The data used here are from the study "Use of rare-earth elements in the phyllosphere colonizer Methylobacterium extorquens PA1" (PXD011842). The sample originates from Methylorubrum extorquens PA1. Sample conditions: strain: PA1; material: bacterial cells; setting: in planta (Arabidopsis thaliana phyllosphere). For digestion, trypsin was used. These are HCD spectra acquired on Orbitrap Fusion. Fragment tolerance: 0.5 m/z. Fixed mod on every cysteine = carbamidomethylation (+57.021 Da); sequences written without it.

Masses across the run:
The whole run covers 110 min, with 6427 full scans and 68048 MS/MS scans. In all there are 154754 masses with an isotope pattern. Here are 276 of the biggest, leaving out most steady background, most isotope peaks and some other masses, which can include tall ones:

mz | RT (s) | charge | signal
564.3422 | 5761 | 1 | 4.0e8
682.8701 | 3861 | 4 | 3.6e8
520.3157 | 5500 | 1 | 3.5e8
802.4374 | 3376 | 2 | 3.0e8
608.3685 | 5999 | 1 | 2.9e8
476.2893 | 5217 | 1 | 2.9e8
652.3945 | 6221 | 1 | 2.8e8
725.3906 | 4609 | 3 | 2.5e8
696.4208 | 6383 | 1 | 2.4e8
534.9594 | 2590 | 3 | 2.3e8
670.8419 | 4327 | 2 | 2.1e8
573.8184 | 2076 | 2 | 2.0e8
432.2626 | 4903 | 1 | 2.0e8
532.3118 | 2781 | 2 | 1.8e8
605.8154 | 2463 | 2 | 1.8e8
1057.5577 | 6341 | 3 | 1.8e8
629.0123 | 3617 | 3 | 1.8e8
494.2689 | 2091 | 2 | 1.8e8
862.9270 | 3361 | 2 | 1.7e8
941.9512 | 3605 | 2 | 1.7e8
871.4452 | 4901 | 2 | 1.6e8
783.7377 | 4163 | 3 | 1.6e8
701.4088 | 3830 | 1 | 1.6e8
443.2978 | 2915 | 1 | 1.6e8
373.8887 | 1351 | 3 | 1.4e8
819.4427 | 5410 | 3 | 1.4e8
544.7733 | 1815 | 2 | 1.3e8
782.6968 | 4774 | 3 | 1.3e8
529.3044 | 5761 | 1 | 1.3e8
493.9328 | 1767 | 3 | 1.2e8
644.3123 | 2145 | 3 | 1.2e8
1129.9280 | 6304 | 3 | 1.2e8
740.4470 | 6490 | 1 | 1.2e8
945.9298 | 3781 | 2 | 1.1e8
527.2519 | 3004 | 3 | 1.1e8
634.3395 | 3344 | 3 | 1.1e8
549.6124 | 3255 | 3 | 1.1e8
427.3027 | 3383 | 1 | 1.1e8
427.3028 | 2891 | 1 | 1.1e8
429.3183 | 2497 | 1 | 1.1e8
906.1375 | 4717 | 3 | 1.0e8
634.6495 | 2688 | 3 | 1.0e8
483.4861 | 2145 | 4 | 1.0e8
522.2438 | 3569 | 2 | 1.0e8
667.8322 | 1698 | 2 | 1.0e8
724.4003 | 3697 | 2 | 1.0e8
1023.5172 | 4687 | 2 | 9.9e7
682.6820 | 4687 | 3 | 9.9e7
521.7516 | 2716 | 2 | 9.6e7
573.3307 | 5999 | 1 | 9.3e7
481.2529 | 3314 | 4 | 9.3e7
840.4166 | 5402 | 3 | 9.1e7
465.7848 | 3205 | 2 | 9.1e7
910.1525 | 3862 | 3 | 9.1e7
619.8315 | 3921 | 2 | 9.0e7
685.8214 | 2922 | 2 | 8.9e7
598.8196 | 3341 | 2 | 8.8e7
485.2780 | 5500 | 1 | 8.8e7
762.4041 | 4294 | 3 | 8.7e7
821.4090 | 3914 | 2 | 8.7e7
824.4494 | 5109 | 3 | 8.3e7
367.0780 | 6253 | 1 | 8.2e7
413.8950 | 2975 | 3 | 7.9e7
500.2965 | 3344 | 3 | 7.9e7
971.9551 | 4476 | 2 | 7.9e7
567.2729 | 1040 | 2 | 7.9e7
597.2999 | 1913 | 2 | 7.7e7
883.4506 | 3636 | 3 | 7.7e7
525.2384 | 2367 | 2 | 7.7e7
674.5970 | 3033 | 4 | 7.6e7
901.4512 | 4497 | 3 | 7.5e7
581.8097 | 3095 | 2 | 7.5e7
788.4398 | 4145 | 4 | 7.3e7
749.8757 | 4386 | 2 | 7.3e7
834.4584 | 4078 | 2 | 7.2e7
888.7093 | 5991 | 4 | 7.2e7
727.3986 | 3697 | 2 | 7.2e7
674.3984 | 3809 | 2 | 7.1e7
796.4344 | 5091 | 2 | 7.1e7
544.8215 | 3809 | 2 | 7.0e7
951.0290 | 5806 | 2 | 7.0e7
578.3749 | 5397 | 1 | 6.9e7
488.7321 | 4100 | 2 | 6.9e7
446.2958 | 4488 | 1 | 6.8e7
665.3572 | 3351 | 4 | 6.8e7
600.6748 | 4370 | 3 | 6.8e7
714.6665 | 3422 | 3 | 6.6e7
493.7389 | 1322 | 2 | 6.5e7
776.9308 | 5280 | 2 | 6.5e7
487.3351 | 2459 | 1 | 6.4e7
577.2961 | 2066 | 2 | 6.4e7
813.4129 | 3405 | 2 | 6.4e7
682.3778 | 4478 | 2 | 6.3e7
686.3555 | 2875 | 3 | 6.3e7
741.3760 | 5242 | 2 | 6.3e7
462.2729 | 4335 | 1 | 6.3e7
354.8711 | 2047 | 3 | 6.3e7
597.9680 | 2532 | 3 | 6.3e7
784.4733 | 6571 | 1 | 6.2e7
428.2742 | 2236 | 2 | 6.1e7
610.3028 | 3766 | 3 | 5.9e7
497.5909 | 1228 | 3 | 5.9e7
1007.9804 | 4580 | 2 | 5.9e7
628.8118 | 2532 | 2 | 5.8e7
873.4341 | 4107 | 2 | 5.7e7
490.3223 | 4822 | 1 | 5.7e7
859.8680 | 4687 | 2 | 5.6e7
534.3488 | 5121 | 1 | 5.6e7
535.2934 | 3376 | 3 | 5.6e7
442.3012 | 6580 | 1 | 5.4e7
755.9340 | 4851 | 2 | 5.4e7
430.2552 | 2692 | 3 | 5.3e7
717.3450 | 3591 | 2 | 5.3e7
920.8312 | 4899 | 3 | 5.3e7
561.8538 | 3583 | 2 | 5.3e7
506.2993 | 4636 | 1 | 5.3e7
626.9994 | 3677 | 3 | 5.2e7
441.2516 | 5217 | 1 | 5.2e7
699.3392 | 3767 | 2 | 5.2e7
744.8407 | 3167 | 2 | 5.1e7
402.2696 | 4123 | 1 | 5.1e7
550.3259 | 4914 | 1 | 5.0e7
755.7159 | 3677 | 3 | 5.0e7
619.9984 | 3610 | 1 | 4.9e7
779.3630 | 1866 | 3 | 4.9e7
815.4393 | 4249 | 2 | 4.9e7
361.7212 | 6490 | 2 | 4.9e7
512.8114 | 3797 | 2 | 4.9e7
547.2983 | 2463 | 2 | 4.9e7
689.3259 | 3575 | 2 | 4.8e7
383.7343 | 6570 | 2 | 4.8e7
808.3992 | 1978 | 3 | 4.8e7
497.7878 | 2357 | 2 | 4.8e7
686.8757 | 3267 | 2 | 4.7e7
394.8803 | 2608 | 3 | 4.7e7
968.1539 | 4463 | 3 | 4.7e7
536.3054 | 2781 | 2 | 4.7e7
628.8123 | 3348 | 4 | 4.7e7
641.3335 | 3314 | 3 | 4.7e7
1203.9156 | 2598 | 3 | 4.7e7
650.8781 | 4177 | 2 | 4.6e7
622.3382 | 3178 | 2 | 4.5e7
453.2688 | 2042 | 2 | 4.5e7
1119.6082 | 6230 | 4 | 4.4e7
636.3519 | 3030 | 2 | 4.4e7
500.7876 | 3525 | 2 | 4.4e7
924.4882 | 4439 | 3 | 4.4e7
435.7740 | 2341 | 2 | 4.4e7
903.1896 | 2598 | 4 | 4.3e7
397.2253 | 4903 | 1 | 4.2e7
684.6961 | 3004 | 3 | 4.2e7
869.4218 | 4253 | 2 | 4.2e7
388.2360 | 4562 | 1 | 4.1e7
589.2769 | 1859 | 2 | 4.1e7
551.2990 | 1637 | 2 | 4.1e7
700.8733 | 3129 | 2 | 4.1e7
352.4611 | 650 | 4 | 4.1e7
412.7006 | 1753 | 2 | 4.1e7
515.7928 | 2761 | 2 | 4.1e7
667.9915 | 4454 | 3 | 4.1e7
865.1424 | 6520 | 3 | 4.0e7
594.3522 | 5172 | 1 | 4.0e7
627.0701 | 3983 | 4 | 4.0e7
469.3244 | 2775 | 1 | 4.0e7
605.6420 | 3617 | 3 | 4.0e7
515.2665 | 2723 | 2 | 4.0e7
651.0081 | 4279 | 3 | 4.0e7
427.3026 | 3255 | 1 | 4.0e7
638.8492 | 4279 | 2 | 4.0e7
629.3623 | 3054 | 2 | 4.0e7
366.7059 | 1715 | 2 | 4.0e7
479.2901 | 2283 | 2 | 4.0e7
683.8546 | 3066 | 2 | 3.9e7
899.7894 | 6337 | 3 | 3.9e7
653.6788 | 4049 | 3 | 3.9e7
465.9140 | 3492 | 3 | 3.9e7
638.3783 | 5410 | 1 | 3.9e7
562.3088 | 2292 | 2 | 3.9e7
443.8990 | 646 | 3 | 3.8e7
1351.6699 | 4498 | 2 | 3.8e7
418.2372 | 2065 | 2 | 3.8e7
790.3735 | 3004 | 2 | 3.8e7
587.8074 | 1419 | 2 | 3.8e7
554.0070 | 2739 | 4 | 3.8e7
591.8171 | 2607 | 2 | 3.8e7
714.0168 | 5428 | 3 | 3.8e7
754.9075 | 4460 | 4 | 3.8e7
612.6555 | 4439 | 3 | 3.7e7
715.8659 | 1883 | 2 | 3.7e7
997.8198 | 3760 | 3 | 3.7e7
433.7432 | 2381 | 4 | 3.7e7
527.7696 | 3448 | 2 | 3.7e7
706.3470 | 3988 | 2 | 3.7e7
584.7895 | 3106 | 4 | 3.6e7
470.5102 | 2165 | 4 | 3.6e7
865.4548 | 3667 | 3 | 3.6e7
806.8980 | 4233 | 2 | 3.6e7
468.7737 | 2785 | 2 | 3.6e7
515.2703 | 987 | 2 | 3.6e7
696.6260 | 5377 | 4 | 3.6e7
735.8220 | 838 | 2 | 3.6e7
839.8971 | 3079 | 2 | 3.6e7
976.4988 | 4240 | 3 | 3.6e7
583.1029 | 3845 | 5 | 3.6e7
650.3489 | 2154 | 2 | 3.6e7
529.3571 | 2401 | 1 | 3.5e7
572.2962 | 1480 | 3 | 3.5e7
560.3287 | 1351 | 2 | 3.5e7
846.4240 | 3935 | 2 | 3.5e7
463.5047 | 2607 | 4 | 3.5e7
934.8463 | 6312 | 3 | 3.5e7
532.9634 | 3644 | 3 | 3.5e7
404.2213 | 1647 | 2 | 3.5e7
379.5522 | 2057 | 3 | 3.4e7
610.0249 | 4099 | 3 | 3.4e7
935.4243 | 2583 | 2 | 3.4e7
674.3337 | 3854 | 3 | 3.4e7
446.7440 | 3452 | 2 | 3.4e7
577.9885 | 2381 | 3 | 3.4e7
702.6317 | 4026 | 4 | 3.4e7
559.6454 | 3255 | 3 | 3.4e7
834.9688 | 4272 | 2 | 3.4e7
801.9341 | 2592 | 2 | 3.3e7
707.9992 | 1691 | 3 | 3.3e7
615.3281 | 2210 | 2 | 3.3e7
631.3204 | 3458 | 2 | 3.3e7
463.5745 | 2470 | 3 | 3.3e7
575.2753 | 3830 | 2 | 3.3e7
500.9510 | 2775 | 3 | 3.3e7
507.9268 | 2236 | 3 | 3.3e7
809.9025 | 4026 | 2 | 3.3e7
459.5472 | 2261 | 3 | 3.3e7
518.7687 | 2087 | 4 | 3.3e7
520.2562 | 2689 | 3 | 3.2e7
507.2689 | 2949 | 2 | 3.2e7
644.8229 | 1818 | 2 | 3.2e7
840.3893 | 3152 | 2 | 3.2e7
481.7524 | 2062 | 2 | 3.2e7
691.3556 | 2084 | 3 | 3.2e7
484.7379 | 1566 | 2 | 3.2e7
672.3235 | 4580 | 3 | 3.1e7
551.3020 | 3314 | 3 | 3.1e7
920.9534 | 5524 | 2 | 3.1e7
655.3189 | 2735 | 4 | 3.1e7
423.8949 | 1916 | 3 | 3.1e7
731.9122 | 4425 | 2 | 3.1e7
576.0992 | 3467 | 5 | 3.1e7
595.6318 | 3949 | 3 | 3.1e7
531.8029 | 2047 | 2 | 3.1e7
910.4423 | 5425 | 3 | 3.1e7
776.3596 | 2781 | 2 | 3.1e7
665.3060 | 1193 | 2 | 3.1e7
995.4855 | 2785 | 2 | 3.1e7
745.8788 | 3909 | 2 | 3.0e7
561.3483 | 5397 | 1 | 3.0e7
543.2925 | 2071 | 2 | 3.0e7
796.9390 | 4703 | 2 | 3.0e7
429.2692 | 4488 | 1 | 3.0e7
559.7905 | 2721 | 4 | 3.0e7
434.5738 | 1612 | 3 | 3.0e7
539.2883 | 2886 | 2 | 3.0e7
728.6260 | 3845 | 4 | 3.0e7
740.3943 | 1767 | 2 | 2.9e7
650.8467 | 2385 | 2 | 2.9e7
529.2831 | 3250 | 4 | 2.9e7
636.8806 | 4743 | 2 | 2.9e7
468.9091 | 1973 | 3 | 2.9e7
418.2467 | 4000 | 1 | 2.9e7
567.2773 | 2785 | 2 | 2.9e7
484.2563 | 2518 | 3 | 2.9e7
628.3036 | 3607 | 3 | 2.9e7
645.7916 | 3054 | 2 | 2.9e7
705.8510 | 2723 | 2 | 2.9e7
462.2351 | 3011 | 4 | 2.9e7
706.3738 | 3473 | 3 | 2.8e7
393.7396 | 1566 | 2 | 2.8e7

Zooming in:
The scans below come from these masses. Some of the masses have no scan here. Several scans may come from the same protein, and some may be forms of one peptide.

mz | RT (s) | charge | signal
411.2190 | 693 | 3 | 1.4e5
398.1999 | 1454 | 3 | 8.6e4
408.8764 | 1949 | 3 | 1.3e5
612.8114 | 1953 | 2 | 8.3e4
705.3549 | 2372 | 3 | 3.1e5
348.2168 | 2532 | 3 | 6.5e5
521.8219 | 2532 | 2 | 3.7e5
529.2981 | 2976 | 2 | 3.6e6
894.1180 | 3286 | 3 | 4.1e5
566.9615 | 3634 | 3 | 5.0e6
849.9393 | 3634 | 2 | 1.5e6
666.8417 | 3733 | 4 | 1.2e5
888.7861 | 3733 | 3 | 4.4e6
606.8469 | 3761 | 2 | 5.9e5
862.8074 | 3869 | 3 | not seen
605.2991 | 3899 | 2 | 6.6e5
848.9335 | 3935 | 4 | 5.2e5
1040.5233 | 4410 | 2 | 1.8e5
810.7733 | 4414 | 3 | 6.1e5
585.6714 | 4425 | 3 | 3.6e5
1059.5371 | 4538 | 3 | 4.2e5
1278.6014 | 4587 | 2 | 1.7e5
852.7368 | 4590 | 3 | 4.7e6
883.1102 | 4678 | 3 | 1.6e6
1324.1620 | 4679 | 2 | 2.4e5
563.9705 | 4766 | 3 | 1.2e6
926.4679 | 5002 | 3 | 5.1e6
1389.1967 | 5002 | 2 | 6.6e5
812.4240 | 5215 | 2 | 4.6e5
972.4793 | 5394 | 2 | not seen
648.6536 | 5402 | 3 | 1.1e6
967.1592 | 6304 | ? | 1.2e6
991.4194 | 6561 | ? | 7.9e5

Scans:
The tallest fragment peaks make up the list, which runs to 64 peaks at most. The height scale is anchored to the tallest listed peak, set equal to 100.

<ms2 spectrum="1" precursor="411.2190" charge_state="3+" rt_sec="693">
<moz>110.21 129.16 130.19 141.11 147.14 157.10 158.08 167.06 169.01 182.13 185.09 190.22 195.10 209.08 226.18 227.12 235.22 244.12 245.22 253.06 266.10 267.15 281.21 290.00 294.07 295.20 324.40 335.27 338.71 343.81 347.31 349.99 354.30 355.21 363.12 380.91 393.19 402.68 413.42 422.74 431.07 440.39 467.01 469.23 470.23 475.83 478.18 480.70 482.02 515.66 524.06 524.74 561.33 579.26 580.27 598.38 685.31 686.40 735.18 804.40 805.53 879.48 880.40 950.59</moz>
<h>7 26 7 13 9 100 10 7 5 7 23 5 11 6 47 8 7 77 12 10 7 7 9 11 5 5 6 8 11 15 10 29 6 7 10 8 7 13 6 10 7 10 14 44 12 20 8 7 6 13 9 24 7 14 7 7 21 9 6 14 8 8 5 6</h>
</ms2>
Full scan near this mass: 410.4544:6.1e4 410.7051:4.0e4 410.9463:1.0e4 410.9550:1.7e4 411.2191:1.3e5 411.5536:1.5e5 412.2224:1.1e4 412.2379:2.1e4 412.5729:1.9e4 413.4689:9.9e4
Explained peaks:
- y1, 147.14
- y2, 244.12
- y4, 469.23
- y4^2+, 235.22
- y5, 598.38
- y6, 685.31
- y8, 879.48
- y8^2+, 440.39
- y9, 950.59
- y9^2+, 475.83
- y10^2+, 524.74
- y10^3+, 349.99
- b2, 185.09
- y1-H2O, 129.16
- y2-H2O, 226.18
- y3-NH3, 355.21
- y7-H2O^2+, 402.68
- b2-H2O, 167.06
- b4-H2O, 335.27
- a2, 157.10
- Imm-H, 110.21
- y4 M+1, 470.23
- y6 M+1, 686.40
- y8 M+1, 880.40
Matches:
- ALPAGHSEPQPK - 99%
From: Esterase (BK022_18400, A0A1S1P2K8, Methylorubrum extorquens)

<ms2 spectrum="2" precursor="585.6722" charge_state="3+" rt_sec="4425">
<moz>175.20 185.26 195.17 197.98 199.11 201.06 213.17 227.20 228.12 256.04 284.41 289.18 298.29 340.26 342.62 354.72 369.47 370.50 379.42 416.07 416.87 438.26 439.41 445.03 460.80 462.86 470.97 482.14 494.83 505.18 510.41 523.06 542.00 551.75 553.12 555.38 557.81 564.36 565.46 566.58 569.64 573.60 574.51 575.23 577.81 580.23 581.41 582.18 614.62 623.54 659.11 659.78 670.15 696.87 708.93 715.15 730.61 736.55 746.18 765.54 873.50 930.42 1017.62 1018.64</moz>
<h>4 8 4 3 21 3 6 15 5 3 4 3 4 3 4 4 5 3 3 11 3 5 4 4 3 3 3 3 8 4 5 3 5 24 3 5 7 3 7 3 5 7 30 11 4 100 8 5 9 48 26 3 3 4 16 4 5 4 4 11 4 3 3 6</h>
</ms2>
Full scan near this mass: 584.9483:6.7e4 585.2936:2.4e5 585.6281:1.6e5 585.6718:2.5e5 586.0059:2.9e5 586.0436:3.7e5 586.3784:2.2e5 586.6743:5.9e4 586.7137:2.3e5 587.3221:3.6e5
Explained peaks:
- y1, 175.20
- y6, 736.55
- y7, 873.50
- y8, 930.42
- y9, 1017.62
- y10^2+, 574.51
- y11^2+, 623.54
- y11^3+, 416.07
- y12^2+, 659.11
- b2, 227.20
- b3, 340.26
- y5-H2O, 555.38
- y11-H2O^2+, 614.62
- a2, 199.11
Matches:
- LLIVAPMSGHYATLLR - 99%
From: Esterase (BK022_18400, A0A1S1P2K8, Methylorubrum extorquens)

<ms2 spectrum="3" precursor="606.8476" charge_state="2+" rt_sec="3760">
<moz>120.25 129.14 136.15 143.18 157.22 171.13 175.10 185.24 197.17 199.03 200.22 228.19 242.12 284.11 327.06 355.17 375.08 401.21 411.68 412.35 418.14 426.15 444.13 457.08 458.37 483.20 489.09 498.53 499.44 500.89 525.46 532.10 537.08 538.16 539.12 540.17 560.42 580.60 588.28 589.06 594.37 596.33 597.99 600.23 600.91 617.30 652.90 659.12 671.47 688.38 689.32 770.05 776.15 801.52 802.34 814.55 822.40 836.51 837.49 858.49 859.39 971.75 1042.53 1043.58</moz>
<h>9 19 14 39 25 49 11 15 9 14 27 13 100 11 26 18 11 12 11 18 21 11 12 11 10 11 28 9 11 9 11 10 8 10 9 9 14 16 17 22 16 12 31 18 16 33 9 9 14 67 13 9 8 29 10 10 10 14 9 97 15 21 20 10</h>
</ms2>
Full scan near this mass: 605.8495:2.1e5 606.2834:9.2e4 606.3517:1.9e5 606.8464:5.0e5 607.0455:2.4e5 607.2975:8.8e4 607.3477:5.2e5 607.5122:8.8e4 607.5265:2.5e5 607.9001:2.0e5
Explained peaks:
- y1, 175.10
- y3, 418.14
- y4, 489.09
- y5, 617.30
- y6, 688.38
- y7, 801.52
- y8, 858.49
- y10, 1042.53
- b2, 171.13
- b3, 242.12
- b4, 355.17
- b5, 412.35
- b6, 525.46
- b7, 596.33
- a2, 143.18
- y3-NH3 or y7^2+, 401.21
- p-H2O^2+, 597.99
- y6 M+1, 689.32
- y7 M+1, 802.34
- y8 M+1, 859.39
- y10 M+1, 1043.58
Matches:
- AVALGLAQAGWR - 99%
From: SDR family oxidoreductase (KEC54_25270, A0AAX3WDN3, Methylorubrum extorquens)

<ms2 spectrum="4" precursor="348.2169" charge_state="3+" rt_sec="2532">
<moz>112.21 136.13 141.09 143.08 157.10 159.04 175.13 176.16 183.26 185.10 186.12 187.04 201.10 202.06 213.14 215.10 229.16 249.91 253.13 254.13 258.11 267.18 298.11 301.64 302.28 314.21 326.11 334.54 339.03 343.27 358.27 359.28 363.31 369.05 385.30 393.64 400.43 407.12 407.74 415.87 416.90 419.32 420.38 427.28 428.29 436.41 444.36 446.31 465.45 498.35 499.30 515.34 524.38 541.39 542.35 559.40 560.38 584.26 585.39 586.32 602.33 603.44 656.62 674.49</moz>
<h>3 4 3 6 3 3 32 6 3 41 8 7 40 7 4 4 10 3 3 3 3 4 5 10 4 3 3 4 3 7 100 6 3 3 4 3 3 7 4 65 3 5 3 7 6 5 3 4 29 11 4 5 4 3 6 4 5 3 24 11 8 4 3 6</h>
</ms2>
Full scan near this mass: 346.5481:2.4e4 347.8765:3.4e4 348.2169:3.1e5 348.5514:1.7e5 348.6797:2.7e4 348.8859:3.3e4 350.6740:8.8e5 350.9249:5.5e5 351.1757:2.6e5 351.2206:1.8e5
Explained peaks:
- y1, 175.13
- y3, 444.36
- y4, 515.34
- y5, 602.33
- y5^2+, 301.64
- y6^2+, 358.27
- y7^2+, 415.87
- y8^2+, 465.45
- b2, 213.14
- y4-NH3, 498.35
- y5-NH3, 585.39
- a2, 185.10
- y4-NH3 M+1, 499.30
- y5-NH3 M+1, 586.32
- y5 M+1, 603.44
Matches:
- LVDLSAIRR - 99%
From: Esterase (BK022_18400, A0A1S1P2K8, Methylorubrum extorquens)

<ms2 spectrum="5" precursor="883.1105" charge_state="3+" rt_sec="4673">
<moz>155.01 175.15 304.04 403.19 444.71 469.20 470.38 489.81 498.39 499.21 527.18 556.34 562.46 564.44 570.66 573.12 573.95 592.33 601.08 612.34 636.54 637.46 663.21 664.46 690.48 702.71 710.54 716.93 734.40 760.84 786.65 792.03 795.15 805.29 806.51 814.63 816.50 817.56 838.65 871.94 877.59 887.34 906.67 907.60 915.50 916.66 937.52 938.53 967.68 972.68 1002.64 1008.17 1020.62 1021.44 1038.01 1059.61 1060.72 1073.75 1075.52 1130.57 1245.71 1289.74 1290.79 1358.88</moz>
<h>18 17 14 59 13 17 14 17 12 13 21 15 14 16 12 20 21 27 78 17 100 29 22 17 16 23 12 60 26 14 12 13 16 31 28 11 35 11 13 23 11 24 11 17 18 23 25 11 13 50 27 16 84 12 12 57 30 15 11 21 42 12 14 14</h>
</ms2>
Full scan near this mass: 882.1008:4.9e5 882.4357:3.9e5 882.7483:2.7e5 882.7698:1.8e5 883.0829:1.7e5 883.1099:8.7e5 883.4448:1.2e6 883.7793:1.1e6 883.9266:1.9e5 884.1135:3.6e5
Explained peaks:
- y1, 175.15
- y2, 304.04
- y3, 403.19
- y7, 816.50
- y8, 915.50
- y9, 972.68
- y10, 1059.61
- y11, 1130.57
- y12, 1245.71
- y13, 1358.88
- y16^2+, 814.63
- b5, 564.44
- b6, 663.21
- b7, 734.40
- b8, 805.29
- b9, 906.67
- b10, 1020.62
- b13, 1289.74
- b16^2+, 795.15
- b17^2+, 838.65
- b19^2+, 916.66
- b21^2+, 1038.01
- b22^2+, 1073.75
- y5-NH3, 556.34
- b13-H2O^2+, 636.54
- b19-H2O^2+, 907.60
- y7 M+1, 817.56
- b10 M+1, 1021.44
- y10 M+1, 1060.72
Matches:
- (-17.03)-QIAMHVAATNPTALDASGVDQAVVER - 99%
From: Elongation factor Ts (tsf, A9W4G4, Methylorubrum extorquens)

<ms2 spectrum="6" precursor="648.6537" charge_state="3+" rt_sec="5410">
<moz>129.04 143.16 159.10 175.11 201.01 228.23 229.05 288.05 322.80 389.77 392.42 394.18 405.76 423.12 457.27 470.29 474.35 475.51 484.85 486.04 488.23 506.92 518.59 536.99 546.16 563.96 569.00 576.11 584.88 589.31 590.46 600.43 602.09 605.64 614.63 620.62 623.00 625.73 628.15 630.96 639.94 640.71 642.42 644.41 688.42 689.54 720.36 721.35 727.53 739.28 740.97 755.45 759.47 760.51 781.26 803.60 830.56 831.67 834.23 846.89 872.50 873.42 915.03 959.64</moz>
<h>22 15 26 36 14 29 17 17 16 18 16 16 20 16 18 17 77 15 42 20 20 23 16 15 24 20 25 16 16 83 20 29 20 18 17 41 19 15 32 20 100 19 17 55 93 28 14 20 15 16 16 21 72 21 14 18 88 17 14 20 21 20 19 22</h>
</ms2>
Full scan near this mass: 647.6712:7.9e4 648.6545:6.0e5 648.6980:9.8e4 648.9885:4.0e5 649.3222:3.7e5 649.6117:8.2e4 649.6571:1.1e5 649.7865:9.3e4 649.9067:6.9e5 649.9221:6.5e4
Explained peaks:
- y1, 175.11
- y2, 288.05
- y3, 474.35
- y4, 589.31
- y5, 688.42
- y6, 759.47
- y7, 830.56
- y8, 959.64
- y9^2+, 536.99
- y11^2+, 623.00
- b2, 129.04
- b9, 872.50
- y3-NH3 or a5, 457.27
- Imm-W, 159.10
- y3 M+1, 475.51
- y4 M+1, 590.46
- y5 M+1, 689.54
- y6 M+1, 760.51
- y7 M+1, 831.67
Matches:
- GALNETNGDLEAAVDWLR - 99%
From: Elongation factor Ts (tsf, A9W4G4, Methylorubrum extorquens)

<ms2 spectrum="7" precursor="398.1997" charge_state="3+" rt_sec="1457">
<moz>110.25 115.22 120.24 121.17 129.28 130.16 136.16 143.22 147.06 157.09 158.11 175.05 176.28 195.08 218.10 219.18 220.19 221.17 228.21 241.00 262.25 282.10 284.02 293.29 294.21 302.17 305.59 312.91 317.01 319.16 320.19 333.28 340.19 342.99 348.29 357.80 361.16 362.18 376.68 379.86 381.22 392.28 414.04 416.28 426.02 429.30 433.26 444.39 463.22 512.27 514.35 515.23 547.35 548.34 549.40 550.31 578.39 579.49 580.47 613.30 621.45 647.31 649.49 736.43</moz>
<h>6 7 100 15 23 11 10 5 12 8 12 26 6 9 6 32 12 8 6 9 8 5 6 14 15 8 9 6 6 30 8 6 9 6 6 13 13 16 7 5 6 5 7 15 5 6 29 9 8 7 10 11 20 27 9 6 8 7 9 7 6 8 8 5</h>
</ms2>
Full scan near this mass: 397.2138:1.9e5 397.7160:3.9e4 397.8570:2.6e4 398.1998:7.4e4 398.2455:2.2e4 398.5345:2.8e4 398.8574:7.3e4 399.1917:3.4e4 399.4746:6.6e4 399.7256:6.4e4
Explained peaks:
- y1, 175.05
- y2, 262.25
- y3, 319.16
- y4, 433.26
- y5, 580.47
- y6^2+, 340.19
- y7, 736.43
- y10^2+, 547.35
- b2, 157.09
- b3, 294.21
- b5, 514.35
- b6, 613.30
- y1-NH3, 158.11
- y3-NH3, 302.17
- Imm-H, 110.25
- Imm-F, 120.24
- Imm-Y, 136.16
Matches:
- VGHYGVFNGSR - 99%
From: Esterase (BK022_18400, A0A1S1P2K8, Methylorubrum extorquens)

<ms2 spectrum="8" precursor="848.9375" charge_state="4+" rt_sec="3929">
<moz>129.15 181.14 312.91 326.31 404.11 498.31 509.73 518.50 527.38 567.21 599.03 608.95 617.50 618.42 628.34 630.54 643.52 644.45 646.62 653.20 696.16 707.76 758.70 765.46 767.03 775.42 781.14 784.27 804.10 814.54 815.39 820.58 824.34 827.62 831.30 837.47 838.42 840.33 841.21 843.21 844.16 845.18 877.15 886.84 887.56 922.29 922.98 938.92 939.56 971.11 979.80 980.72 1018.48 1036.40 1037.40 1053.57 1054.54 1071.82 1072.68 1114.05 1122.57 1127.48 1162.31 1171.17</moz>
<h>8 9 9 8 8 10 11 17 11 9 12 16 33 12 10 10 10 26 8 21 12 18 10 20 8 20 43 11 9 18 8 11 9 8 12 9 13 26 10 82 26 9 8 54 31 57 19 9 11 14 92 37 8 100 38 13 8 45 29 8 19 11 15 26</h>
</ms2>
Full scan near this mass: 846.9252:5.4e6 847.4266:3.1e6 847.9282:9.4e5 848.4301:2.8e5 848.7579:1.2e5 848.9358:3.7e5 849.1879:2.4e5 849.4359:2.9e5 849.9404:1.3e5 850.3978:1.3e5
Explained peaks:
- y7, 887.56
- y11^2+, 643.52
- y14^2+, 814.54
- y15^2+, 843.21
- y16^2+, 886.84
- y17^2+, 922.29
- y18^2+, 979.80
- y20^2+, 1071.82
- y22^3+, 781.14
- b6, 696.16
- b8, 838.42
- b9, 939.56
- b10, 1053.57
- b10^2+, 527.38
- y4-NH3, 498.31
- y21^2+ or a11, 1122.57
Matches:
- QIAM(+15.99)HVAATNPTALDASGVDQAVVERESNILR - 99%
From: Elongation factor Ts (tsf, A9W4G4, Methylorubrum extorquens)

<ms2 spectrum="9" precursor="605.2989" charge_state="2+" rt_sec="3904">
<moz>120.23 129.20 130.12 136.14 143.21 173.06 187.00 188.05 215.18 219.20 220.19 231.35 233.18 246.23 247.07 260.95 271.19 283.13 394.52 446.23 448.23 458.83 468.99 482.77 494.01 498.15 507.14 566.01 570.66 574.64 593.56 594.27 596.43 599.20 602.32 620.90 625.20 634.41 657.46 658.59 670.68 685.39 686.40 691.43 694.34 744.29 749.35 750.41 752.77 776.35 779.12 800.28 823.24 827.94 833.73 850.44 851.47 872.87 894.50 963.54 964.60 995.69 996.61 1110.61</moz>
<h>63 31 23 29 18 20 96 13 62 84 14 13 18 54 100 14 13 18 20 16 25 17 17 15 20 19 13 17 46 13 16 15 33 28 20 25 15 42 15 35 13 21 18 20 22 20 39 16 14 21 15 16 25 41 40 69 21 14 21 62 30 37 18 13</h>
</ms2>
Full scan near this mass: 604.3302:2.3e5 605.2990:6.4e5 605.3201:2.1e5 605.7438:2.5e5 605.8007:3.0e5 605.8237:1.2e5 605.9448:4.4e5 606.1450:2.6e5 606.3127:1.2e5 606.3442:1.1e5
Explained peaks:
- y2, 246.23
- y4, 448.23
- y5, 634.41
- y6, 749.35
- y7, 850.44
- y8, 963.54
- y9, 1110.61
- b2, 247.07
- a2, 219.20
- p-H2O^2+, 596.43
- Imm-F, 120.23
- y6 M+1, 750.41
- y7 M+1, 851.47
Matches:
- VFITDWSDAR - 99%
From: Esterase (BK022_18400, A0A1S1P2K8, Methylorubrum extorquens)

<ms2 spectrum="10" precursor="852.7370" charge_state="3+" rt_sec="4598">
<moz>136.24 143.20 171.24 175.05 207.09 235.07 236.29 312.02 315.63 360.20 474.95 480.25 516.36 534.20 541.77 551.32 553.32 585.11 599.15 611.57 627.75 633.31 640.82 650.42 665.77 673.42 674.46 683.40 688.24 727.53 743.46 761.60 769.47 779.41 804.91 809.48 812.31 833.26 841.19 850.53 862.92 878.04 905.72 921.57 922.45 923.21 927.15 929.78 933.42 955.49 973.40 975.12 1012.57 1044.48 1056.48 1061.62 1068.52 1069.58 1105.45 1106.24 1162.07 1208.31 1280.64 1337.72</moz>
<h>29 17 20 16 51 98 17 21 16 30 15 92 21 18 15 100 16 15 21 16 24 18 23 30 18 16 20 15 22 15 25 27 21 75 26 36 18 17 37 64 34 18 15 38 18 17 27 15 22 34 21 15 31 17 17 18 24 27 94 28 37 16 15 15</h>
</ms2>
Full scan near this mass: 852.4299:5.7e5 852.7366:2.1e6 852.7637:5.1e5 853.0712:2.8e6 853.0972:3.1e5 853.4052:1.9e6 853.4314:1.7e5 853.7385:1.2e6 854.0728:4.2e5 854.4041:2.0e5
Explained peaks:
- y1, 175.05
- y4, 480.25
- y5, 551.32
- y6, 650.42
- y7, 779.41
- y8, 850.53
- y9, 921.57
- y10, 1068.52
- y12, 1280.64
- y12^2+, 640.82
- y13, 1337.72
- y17^2+, 927.15
- y21^2+, 1105.45
- b2, 235.07
- b5, 534.20
- y6-NH3, 633.31
- b5-H2O, 516.36
- b15-H2O^2+, 809.48
- a2, 207.09
- y9 M+1, 922.45
Matches:
- YALGEGIEKEEGPDFAAEVASMSR - 99%
From: Elongation factor Ts (tsf, A9W4G4, Methylorubrum extorquens)

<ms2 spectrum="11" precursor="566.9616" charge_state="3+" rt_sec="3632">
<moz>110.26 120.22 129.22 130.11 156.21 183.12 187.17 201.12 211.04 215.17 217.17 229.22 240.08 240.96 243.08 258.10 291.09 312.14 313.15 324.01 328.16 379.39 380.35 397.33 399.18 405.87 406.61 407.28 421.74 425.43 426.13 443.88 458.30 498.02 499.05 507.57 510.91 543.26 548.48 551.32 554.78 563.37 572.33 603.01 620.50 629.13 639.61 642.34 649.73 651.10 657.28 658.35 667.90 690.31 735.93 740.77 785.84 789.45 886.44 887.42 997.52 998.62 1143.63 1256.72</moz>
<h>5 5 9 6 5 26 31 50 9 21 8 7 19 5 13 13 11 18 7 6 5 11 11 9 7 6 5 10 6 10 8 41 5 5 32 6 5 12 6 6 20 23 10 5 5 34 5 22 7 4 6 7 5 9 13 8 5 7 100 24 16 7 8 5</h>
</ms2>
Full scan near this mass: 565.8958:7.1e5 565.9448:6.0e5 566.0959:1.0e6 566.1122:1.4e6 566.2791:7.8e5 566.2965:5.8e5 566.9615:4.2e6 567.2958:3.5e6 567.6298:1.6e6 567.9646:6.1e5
Explained peaks:
- y3, 291.09
- y5, 543.26
- y6, 642.34
- y7, 789.45
- y8, 886.44
- y8^2+, 443.88
- y10, 1143.63
- y10^2+, 572.33
- y11, 1256.72
- y11^2+, 629.13
- y13^2+, 735.93
- b2, 229.22
- b7^2+, 407.28
- y1-H2O, 129.22
- y2-NH3, 217.17
- y9-NH3, 997.52
- y9-H2O^2+, 499.05
- y10-H2O^2+, 563.37
- b2-H2O, 211.04
- b3-H2O, 312.14
- a2, 201.12
- Imm-H, 110.26
- Imm-F, 120.22
- y8 M+1, 887.42
- y9-NH3 M+1, 998.62
Matches:
- EVTLLEQPFVHDGSK - 99%
From: Elongation factor Ts (tsf, A9W4G4, Methylorubrum extorquens)

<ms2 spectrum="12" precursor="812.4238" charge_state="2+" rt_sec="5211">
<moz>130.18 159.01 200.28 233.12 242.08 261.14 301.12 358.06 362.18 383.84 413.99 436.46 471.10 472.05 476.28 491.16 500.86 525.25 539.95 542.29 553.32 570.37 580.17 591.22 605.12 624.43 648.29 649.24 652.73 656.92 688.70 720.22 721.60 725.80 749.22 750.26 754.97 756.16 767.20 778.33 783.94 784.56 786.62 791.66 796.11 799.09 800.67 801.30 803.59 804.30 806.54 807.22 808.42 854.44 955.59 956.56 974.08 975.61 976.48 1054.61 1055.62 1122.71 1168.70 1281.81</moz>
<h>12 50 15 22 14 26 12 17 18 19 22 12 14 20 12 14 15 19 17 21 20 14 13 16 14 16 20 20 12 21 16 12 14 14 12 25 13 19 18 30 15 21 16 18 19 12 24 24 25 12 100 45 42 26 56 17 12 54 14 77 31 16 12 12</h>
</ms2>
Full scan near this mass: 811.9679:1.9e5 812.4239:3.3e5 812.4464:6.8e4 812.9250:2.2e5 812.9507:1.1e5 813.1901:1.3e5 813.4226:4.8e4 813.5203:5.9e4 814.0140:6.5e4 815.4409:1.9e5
Explained peaks:
- y4, 362.18
- y5, 491.16
- y7, 767.20
- y8, 854.44
- y9, 955.59
- y10, 1054.61
- y12, 1281.81
- b5, 570.37
- y1-NH3, 130.18
- y2-H2O, 200.28
- b5-NH3, 553.32
- a5, 542.29
- p-H2O^2+, 803.59
- Imm-W, 159.01
- y9 M+1, 956.56
- y10 M+1, 1055.62
Matches:
- VGWNIVTSYLESGAK - 99%
From: Monooxygenase, NtaA/SnaA/SoxA family (TK0001_2099, A0A2N9AMX0, Methylorubrum extorquens)

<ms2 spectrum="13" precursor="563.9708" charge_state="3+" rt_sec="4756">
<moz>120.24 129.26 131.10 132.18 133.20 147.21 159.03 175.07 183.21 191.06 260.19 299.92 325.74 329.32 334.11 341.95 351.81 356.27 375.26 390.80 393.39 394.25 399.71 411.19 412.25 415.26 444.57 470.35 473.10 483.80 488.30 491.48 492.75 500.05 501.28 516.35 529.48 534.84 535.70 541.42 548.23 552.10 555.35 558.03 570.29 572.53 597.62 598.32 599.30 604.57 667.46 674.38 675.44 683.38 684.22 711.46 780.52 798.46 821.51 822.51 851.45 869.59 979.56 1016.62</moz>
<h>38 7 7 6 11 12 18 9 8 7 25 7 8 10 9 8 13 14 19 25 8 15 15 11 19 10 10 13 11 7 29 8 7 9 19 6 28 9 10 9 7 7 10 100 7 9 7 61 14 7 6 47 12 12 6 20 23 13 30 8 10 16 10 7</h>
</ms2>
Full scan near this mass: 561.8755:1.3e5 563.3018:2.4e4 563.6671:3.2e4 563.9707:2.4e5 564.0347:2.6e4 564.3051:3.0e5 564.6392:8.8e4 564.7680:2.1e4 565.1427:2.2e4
Explained peaks:
- y1, 147.21
- y2, 260.19
- y2^2+, 131.10
- y3, 375.26
- y4, 488.30
- y5, 674.38
- y6, 821.51
- y8, 979.56
- b5, 541.42
- b6, 598.32
- b6^2+, 299.92
- b7, 711.46
- b7^2+, 356.27
- b8, 798.46
- b8^2+, 399.71
- b9, 869.59
- b10, 1016.62
- b8-H2O^2+, 390.80
- b9-H2O, 851.45
- b10-H2O^2+, 500.05
- a6, 570.29
- b4 or y4-H2O, 470.35
- p-H2O^3+, 558.03
- Imm-F, 120.24
- Imm-W, 159.03
- b6 M+1, 599.30
- y5 M+1, 675.44
- y6 M+1, 822.51
Matches:
- RPTDAGLSAFWLDIK - 99%
From: 4-oxalocrotonate tautomerase family protein (KEC54_20410, A0AAX3WCZ4, Methylorubrum extorquens)

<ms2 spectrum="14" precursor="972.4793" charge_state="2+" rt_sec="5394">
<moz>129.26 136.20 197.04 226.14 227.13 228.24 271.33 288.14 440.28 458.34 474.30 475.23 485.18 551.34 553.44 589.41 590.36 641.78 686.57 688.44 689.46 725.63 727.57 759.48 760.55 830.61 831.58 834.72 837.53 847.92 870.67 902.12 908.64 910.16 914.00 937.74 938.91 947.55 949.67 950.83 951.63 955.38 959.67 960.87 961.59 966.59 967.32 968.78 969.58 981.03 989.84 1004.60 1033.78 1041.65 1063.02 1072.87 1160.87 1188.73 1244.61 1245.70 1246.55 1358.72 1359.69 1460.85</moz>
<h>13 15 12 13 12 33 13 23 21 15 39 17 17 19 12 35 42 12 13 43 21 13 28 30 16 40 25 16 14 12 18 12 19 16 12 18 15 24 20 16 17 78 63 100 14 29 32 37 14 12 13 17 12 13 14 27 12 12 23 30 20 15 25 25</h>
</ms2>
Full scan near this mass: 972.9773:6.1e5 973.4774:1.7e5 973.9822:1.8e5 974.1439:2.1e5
Same neutral mass as scan 6, at another charge and at about the same time. The peaks in common include that scan's b2, y2, y3, y4, y5, y6, y7 and y8.
Explained peaks:
- y2, 288.14
- y3, 474.30
- y4, 589.41
- y5, 688.44
- y6, 759.48
- y7, 830.61
- y8, 959.67
- y9, 1072.87
- y11, 1244.61
- y12, 1358.72
- y16^2+, 908.64
- b2, 129.26
- b5, 485.18
- y2-NH3, 271.33
- y5 M+1, 689.46
- y6 M+1, 760.55
- y7 M+1, 831.58
Matches:
- GALNETNGDLEAAVDWLR - 99%
From: Elongation factor Ts (tsf, A9W4G4, Methylorubrum extorquens)

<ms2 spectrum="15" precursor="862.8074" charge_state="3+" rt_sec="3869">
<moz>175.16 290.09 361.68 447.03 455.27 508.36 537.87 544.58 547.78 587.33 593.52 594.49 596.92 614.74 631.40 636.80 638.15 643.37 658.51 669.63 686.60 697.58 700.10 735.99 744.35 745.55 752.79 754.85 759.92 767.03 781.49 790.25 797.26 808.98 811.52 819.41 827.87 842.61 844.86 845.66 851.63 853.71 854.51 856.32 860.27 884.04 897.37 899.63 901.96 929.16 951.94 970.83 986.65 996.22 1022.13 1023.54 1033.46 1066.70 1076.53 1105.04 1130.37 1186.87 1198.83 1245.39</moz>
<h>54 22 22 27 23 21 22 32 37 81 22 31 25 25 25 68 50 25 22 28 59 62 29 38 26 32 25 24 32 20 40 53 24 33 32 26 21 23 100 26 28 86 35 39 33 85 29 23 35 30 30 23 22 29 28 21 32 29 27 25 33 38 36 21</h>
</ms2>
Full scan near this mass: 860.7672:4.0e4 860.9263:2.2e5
Explained peaks:
- y1, 175.16
- y5, 587.33
- y6, 686.60
- y9, 970.83
- y11, 1198.83
- y17^2+, 884.04
- b10^2+, 544.58
- b15^2+, 808.98
- b17^2+, 901.96
- y13^2+ or b20^3+, 700.10
Matches:
- RYGKPAFGLPTTVIDGQVVPVSER - 90%
From: Esterase (BK022_18400, A0A1S1P2K8, Methylorubrum extorquens)

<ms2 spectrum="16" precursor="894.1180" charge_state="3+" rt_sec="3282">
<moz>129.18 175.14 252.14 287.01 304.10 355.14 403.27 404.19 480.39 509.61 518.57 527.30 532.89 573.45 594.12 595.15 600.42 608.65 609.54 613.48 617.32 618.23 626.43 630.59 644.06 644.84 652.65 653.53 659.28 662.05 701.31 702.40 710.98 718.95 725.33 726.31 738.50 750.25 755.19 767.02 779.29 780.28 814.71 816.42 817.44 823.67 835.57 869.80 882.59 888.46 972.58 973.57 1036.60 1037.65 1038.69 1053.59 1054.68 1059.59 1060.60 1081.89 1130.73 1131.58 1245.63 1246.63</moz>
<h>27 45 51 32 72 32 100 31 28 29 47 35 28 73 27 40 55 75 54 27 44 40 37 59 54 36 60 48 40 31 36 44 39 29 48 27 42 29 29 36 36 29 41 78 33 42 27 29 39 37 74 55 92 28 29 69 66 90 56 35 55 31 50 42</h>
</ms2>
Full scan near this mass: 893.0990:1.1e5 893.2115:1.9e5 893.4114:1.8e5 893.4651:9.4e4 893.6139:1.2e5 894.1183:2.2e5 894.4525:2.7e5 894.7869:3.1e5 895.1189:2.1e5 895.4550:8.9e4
Against scan 8, the neutral mass is about 712.39 Da lighter. Recurring here: scan 8's b10 and b10^2+. Shifted by that mass: scan 8's y7 to 175.14 (y1 here).
Explained peaks:
- y1, 175.14
- y2, 304.10
- y3, 403.27
- y5, 573.45
- y6, 701.31
- y7, 816.42
- y9, 972.58
- y10, 1059.59
- y12, 1245.63
- y16^2+, 814.71
- b10, 1053.59
- b10^2+, 527.30
- b12^2+, 626.43
- b13^2+, 662.05
- y11 or b23-H2O^2+, 1130.73
- p-H2O^3+, 888.46
- y3 M+1, 404.19
- y7 M+1, 817.44
- y9 M+1, 973.57
- y10 M+1, 1060.60
- y12 M+1, 1246.63
Matches:
- QIAM(+15.99)HVAATNPTALDASGVDQAVVER - 99%
From: Elongation factor Ts (tsf, A9W4G4, Methylorubrum extorquens)

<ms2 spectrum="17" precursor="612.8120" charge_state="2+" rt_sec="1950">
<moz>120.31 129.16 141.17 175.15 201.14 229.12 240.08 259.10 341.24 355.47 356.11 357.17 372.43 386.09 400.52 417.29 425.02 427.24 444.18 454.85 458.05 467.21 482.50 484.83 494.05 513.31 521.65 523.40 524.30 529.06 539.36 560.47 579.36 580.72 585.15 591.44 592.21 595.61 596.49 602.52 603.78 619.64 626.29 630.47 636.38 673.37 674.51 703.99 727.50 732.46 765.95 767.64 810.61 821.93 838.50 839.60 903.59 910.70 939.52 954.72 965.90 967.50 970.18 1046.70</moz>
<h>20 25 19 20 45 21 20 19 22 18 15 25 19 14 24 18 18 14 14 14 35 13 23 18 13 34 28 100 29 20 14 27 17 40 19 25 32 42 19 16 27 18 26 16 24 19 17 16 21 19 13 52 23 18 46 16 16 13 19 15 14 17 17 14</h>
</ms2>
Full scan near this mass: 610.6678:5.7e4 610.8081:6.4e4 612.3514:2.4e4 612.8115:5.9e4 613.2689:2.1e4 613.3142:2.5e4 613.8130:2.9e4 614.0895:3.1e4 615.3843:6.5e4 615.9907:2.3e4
Explained peaks:
- y1, 175.15
- y4, 523.40
- y5, 636.38
- y6, 767.64
- y7, 838.50
- y8, 967.50
- b5, 458.05
- b2-H2O, 141.17
- b3-H2O, 240.08
- p-H2O^2+, 603.78
- y4 M+1, 524.30
- y7 M+1, 839.60
Matches:
- GTVEAMLPNHR - 90%
From: Esterase (BK022_18400, A0A1S1P2K8, Methylorubrum extorquens)

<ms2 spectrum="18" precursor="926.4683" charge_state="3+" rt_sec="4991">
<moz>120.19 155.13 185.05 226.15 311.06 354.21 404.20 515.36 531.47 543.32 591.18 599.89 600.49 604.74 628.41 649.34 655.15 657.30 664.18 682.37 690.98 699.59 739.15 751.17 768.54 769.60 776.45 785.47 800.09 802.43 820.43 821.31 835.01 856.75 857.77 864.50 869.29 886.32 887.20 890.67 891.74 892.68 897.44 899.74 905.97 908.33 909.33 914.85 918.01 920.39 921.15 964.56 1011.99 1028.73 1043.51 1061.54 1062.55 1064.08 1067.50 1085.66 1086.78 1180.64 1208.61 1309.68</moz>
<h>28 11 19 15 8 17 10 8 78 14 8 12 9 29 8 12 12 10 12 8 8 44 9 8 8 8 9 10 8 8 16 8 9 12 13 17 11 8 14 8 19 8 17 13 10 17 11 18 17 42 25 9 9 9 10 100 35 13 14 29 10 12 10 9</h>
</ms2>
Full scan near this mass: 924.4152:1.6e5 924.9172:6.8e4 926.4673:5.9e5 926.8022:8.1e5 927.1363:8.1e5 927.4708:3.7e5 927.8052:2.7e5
Explained peaks:
- y3, 404.20
- y7, 820.43
- y9, 964.56
- y10, 1061.54
- y10^2+, 531.47
- y11, 1208.61
- y12, 1309.68
- y13^2+, 690.98
- b2, 185.05
- b6, 628.41
- b9, 899.74
- b10, 1028.73
- b11, 1085.66
- b13^2+, 664.18
- b14^2+, 699.59
- b16^2+, 785.47
- y7-H2O, 802.43
- y10-H2O, 1043.51
- b8-H2O, 768.54
- b12-H2O, 1180.64
- b16-H2O^2+, 776.45
- p-H2O^3+, 920.39
- Imm-F, 120.19
- y7 M+1, 821.31
- y10 M+1, 1062.55
- b11 M+1, 1086.78
Matches:
- LALNTDGTLEGLQAATFPGSSETVQEK - 99%
From: Elongation factor Ts (tsf, A9W4G4, Methylorubrum extorquens)

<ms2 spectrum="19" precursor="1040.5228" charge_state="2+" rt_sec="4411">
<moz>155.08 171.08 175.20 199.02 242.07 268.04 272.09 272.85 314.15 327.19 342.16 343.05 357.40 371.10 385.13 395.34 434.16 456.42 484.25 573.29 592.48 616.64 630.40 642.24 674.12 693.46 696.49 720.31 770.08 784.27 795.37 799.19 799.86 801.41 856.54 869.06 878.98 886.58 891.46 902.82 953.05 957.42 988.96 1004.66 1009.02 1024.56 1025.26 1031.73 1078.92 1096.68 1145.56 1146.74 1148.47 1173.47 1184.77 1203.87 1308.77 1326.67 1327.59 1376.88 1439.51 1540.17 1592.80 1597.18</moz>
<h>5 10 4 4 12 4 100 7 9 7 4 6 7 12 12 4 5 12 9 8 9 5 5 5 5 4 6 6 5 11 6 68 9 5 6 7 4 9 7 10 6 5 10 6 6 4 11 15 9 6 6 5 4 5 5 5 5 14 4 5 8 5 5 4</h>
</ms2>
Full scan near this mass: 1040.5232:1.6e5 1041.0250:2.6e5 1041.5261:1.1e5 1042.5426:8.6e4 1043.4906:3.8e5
Explained peaks:
- y1, 175.20
- y2, 272.09
- y5, 573.29
- y8, 886.58
- y10, 1145.56
- y15^2+, 799.19
- b2, 171.08
- b3, 242.07
- b4, 371.10
- b5, 484.25
- p-H2O^2+, 1031.73
- y10 M+1, 1146.74
Matches:
- VAAELPGPSLCVPTDVSDPR - 90%
From: SDR family oxidoreductase (KEC54_25270, A0AAX3WDN3, Methylorubrum extorquens)

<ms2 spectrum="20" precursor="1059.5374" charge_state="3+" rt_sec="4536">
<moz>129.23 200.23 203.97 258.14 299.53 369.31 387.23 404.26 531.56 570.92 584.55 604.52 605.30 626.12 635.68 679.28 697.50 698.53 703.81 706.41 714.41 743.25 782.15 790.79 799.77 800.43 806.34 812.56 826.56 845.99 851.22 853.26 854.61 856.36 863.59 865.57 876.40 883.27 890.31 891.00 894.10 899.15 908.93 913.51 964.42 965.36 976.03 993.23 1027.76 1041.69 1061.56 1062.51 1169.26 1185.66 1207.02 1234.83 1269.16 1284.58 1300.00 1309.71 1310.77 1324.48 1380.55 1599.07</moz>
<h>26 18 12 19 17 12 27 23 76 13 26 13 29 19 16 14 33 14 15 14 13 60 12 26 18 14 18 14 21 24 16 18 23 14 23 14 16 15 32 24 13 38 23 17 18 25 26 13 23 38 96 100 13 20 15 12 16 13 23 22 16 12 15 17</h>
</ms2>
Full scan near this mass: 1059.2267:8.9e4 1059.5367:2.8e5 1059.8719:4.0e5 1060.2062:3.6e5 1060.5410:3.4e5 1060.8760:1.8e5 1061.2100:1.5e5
Relative to scan 18, the neutral mass is about 399.21 Da heavier. Recurring here: scan 18's y3, y9, y10, y10^2+ and y12. Shifted by that mass, divided by the ion's charge: scan 18's b13^2+ to 863.59 (b17^2+ here), b14^2+ to 899.15 (b18^2+ here).
Explained peaks:
- y3, 404.26
- y5, 604.52
- y9, 964.42
- y10, 1061.56
- y10^2+, 531.56
- y12, 1309.71
- y29^3+, 993.23
- b7, 697.50
- b12, 1185.66
- b14^2+, 714.41
- b15^2+, 743.25
- b16^2+, 799.77
- b17^2+, 863.59
- b18^2+, 899.15
- y1-H2O, 129.23
- y2-H2O, 258.14
- y3-NH3, 387.23
- b17-H2O^2+, 854.61
- b18-H2O^2+, 890.31
- b20-H2O^2+, 976.03
- b6 or b12-H2O^2+, 584.55
- y15^2+ or b16-H2O^2+, 790.79
- b7 M+1, 698.53
- y12 M+1, 1310.77
Matches:
- EAAKLALNTDGTLEGLQAATFPGSSETVQEK - 99%
From: Elongation factor Ts (tsf, A9W4G4, Methylorubrum extorquens)

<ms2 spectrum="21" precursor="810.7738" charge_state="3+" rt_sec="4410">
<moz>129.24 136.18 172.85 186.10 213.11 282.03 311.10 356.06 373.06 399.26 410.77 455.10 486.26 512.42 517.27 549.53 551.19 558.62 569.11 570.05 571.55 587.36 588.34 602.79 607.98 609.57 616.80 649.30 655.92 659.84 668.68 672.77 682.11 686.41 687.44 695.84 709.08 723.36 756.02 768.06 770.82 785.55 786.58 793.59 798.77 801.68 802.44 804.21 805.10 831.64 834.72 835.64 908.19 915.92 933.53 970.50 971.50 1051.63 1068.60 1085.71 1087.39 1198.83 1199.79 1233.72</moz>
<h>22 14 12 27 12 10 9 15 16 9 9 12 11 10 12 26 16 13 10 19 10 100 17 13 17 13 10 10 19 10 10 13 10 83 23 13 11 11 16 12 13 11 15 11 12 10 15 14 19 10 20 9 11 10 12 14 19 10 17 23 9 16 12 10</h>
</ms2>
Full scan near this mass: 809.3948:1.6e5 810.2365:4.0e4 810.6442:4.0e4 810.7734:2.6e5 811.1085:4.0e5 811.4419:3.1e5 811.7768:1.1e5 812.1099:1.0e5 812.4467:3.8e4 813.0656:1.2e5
Compared with scan 15, the neutral mass is about 156.10 Da lighter. The peaks in common include that scan's y5, y6, y9 and y11.
Explained peaks:
- y5, 587.36
- y6, 686.41
- y7, 785.55
- y9, 970.50
- y10, 1085.71
- y11, 1198.83
- y12^2+, 649.30
- b5, 517.27
- b8, 834.72
- b12^2+, 616.80
- b19^2+, 971.50
- y10-NH3, 1068.60
- b11-H2O^2+, 558.62
- p-H2O^3+, 805.10
- Imm-Y, 136.18
- y5 M+1, 588.34
- y6 M+1, 687.44
- b8 M+1, 835.64
- y11 M+1, 1199.79
Matches:
- YGKPAFGLPTTVIDGQVVPVSER - 90%
From: Esterase (BK022_18400, A0A1S1P2K8, Methylorubrum extorquens)

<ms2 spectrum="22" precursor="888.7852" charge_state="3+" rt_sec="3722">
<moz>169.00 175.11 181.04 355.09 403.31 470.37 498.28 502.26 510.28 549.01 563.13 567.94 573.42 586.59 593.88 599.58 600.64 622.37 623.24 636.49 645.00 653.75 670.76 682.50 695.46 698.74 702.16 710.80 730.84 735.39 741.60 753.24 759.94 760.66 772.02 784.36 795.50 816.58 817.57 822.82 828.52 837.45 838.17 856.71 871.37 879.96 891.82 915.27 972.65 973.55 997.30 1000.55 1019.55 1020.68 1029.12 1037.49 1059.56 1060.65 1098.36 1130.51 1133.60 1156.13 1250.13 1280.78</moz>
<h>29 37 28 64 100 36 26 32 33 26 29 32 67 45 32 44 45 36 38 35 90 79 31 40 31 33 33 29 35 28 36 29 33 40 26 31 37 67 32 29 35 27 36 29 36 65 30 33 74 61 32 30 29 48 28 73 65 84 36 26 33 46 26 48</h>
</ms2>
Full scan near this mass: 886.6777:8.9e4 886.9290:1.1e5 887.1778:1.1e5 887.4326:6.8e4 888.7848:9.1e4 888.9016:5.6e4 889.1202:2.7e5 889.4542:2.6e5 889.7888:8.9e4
Relative to scan 16, the neutral mass is about 16.00 Da lighter. The peaks in common include scan 16's y1, y3, y5, y7, y9 and y10. Moved by the same mass, divided by the ion's charge: scan 16's b10 to 1037.49, b13^2+ to 653.75.
Explained peaks:
- y1, 175.11
- y3, 403.31
- y4, 502.26
- y5, 573.42
- y7, 816.58
- y9, 972.65
- y10, 1059.56
- y11, 1130.51
- y17^2+, 871.37
- b10, 1037.49
- b11^2+, 567.94
- b13^2+, 653.75
- b14^2+, 710.80
- y22-H2O^3+, 735.39
- b10-H2O, 1019.55
- y7 M+1, 817.57
Matches:
- QIAMHVAATNPTALDASGVDQAVVER - 99%
From: Elongation factor Ts (tsf, A9W4G4, Methylorubrum extorquens)

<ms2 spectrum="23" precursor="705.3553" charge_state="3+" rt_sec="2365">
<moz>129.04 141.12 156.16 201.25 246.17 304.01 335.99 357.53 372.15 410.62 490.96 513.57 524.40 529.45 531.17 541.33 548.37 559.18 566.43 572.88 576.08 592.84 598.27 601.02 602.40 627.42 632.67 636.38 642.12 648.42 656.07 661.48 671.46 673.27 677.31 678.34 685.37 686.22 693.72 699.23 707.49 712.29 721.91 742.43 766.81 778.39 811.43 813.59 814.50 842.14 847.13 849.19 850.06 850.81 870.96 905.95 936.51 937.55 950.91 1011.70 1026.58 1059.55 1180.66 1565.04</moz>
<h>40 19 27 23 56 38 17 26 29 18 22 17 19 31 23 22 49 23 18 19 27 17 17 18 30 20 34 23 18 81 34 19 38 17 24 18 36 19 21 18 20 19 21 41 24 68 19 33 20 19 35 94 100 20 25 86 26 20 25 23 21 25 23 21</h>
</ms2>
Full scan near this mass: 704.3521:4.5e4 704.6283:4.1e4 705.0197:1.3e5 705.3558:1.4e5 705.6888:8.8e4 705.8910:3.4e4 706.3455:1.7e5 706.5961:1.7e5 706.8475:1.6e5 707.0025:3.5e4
Explained peaks:
- y2, 304.01
- y14^2+, 813.59
- b11^2+, 559.18
- b12^2+, 632.67
- b16^2+, 849.19
- b17^2+, 905.95
- y4 or b10^2+, 531.17
Matches:
- AVYPGFLQLAGFMGMNLER - 25%
- PDYTAAQAATAQPEGLPASVR - 10%
More than one sequence is compatible with the scan.
From: a variant or close relative of Esterase (BK022_18400, A0A1S1P2K8, Methylorubrum extorquens), if the peptide is right

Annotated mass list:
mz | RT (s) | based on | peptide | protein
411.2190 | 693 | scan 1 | ALPAGHSEPQPK | Esterase (A0A1S1P2K8)
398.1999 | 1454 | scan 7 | VGHYGVFNGSR | Esterase (A0A1S1P2K8)
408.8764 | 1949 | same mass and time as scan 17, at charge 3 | GTVEAMLPNHR | Esterase (A0A1S1P2K8)
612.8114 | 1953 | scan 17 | GTVEAMLPNHR | Esterase (A0A1S1P2K8)
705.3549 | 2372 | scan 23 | AVYPGFLQLAGFMGMNLER (only a guess) | a variant or close relative of Esterase (A0A1S1P2K8), if the peptide is right
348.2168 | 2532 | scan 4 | LVDLSAIRR | Esterase (A0A1S1P2K8)
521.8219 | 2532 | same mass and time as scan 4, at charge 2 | LVDLSAIRR | Esterase (A0A1S1P2K8)
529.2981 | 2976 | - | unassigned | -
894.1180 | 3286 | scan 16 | QIAM(+15.99)HVAATNPTALDASGVDQAVVER | tsf
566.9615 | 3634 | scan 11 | EVTLLEQPFVHDGSK | tsf
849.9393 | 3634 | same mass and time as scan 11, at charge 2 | EVTLLEQPFVHDGSK | tsf
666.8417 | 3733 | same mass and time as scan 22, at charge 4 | QIAMHVAATNPTALDASGVDQAVVER | tsf
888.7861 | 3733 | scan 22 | QIAMHVAATNPTALDASGVDQAVVER | tsf
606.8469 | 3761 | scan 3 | AVALGLAQAGWR | SDR family oxidoreductase (A0AAX3WDN3)
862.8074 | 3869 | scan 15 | RYGKPAFGLPTTVIDGQVVPVSER | Esterase (A0A1S1P2K8)
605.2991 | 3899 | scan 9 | VFITDWSDAR | Esterase (A0A1S1P2K8)
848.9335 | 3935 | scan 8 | QIAM(+15.99)HVAATNPTALDASGVDQAVVERESNILR | tsf
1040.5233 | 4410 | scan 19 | VAAELPGPSLCVPTDVSDPR | SDR family oxidoreductase (A0AAX3WDN3)
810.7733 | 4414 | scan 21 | YGKPAFGLPTTVIDGQVVPVSER | Esterase (A0A1S1P2K8)
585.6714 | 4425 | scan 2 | LLIVAPMSGHYATLLR | Esterase (A0A1S1P2K8)
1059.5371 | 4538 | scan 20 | EAAKLALNTDGTLEGLQAATFPGSSETVQEK | tsf
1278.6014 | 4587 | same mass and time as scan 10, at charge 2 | YALGEGIEKEEGPDFAAEVASMSR | tsf
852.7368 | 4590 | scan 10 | YALGEGIEKEEGPDFAAEVASMSR | tsf
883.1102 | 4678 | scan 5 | (-17.03)-QIAMHVAATNPTALDASGVDQAVVER | tsf
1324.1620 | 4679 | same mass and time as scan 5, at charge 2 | (-17.03)-QIAMHVAATNPTALDASGVDQAVVER | tsf
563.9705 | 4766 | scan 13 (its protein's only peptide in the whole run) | RPTDAGLSAFWLDIK | 4-oxalocrotonate tautomerase family protein (A0AAX3WCZ4) (rests on one peptide)
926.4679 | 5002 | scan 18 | LALNTDGTLEGLQAATFPGSSETVQEK | tsf
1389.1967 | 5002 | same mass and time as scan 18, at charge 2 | LALNTDGTLEGLQAATFPGSSETVQEK | tsf
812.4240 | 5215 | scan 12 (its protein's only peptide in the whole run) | VGWNIVTSYLESGAK | Monooxygenase, NtaA/SnaA/SoxA family (A0A2N9AMX0) (rests on one peptide)
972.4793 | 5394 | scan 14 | GALNETNGDLEAAVDWLR | tsf
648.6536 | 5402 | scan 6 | GALNETNGDLEAAVDWLR | tsf
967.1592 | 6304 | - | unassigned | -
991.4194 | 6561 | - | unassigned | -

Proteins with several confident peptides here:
- Scans 1, 2, 4, 7, 9, 15, 17 and 21: 8 peptides of Esterase (BK022_18400, A0A1S1P2K8, Methylorubrum extorquens). These scans cover residues 58-81, 97-145, 334-342 and 384-394 of its 414 residues. Scan 23 may belong here too.
- Scans 3 and 19: 2 peptides of SDR family oxidoreductase (KEC54_25270, A0AAX3WDN3, Methylorubrum extorquens). These scans cover residues 20-31 and 45-64 of its 249 residues.
- Scans 5, 6, 8, 10, 11, 14, 16, 18, 20 and 22: 7 peptides of Elongation factor Ts (tsf, A9W4G4, Methylorubrum extorquens). These scans cover residues 25-42, 95-125, 188-219, 244-258 and 283-306 of its 306 residues.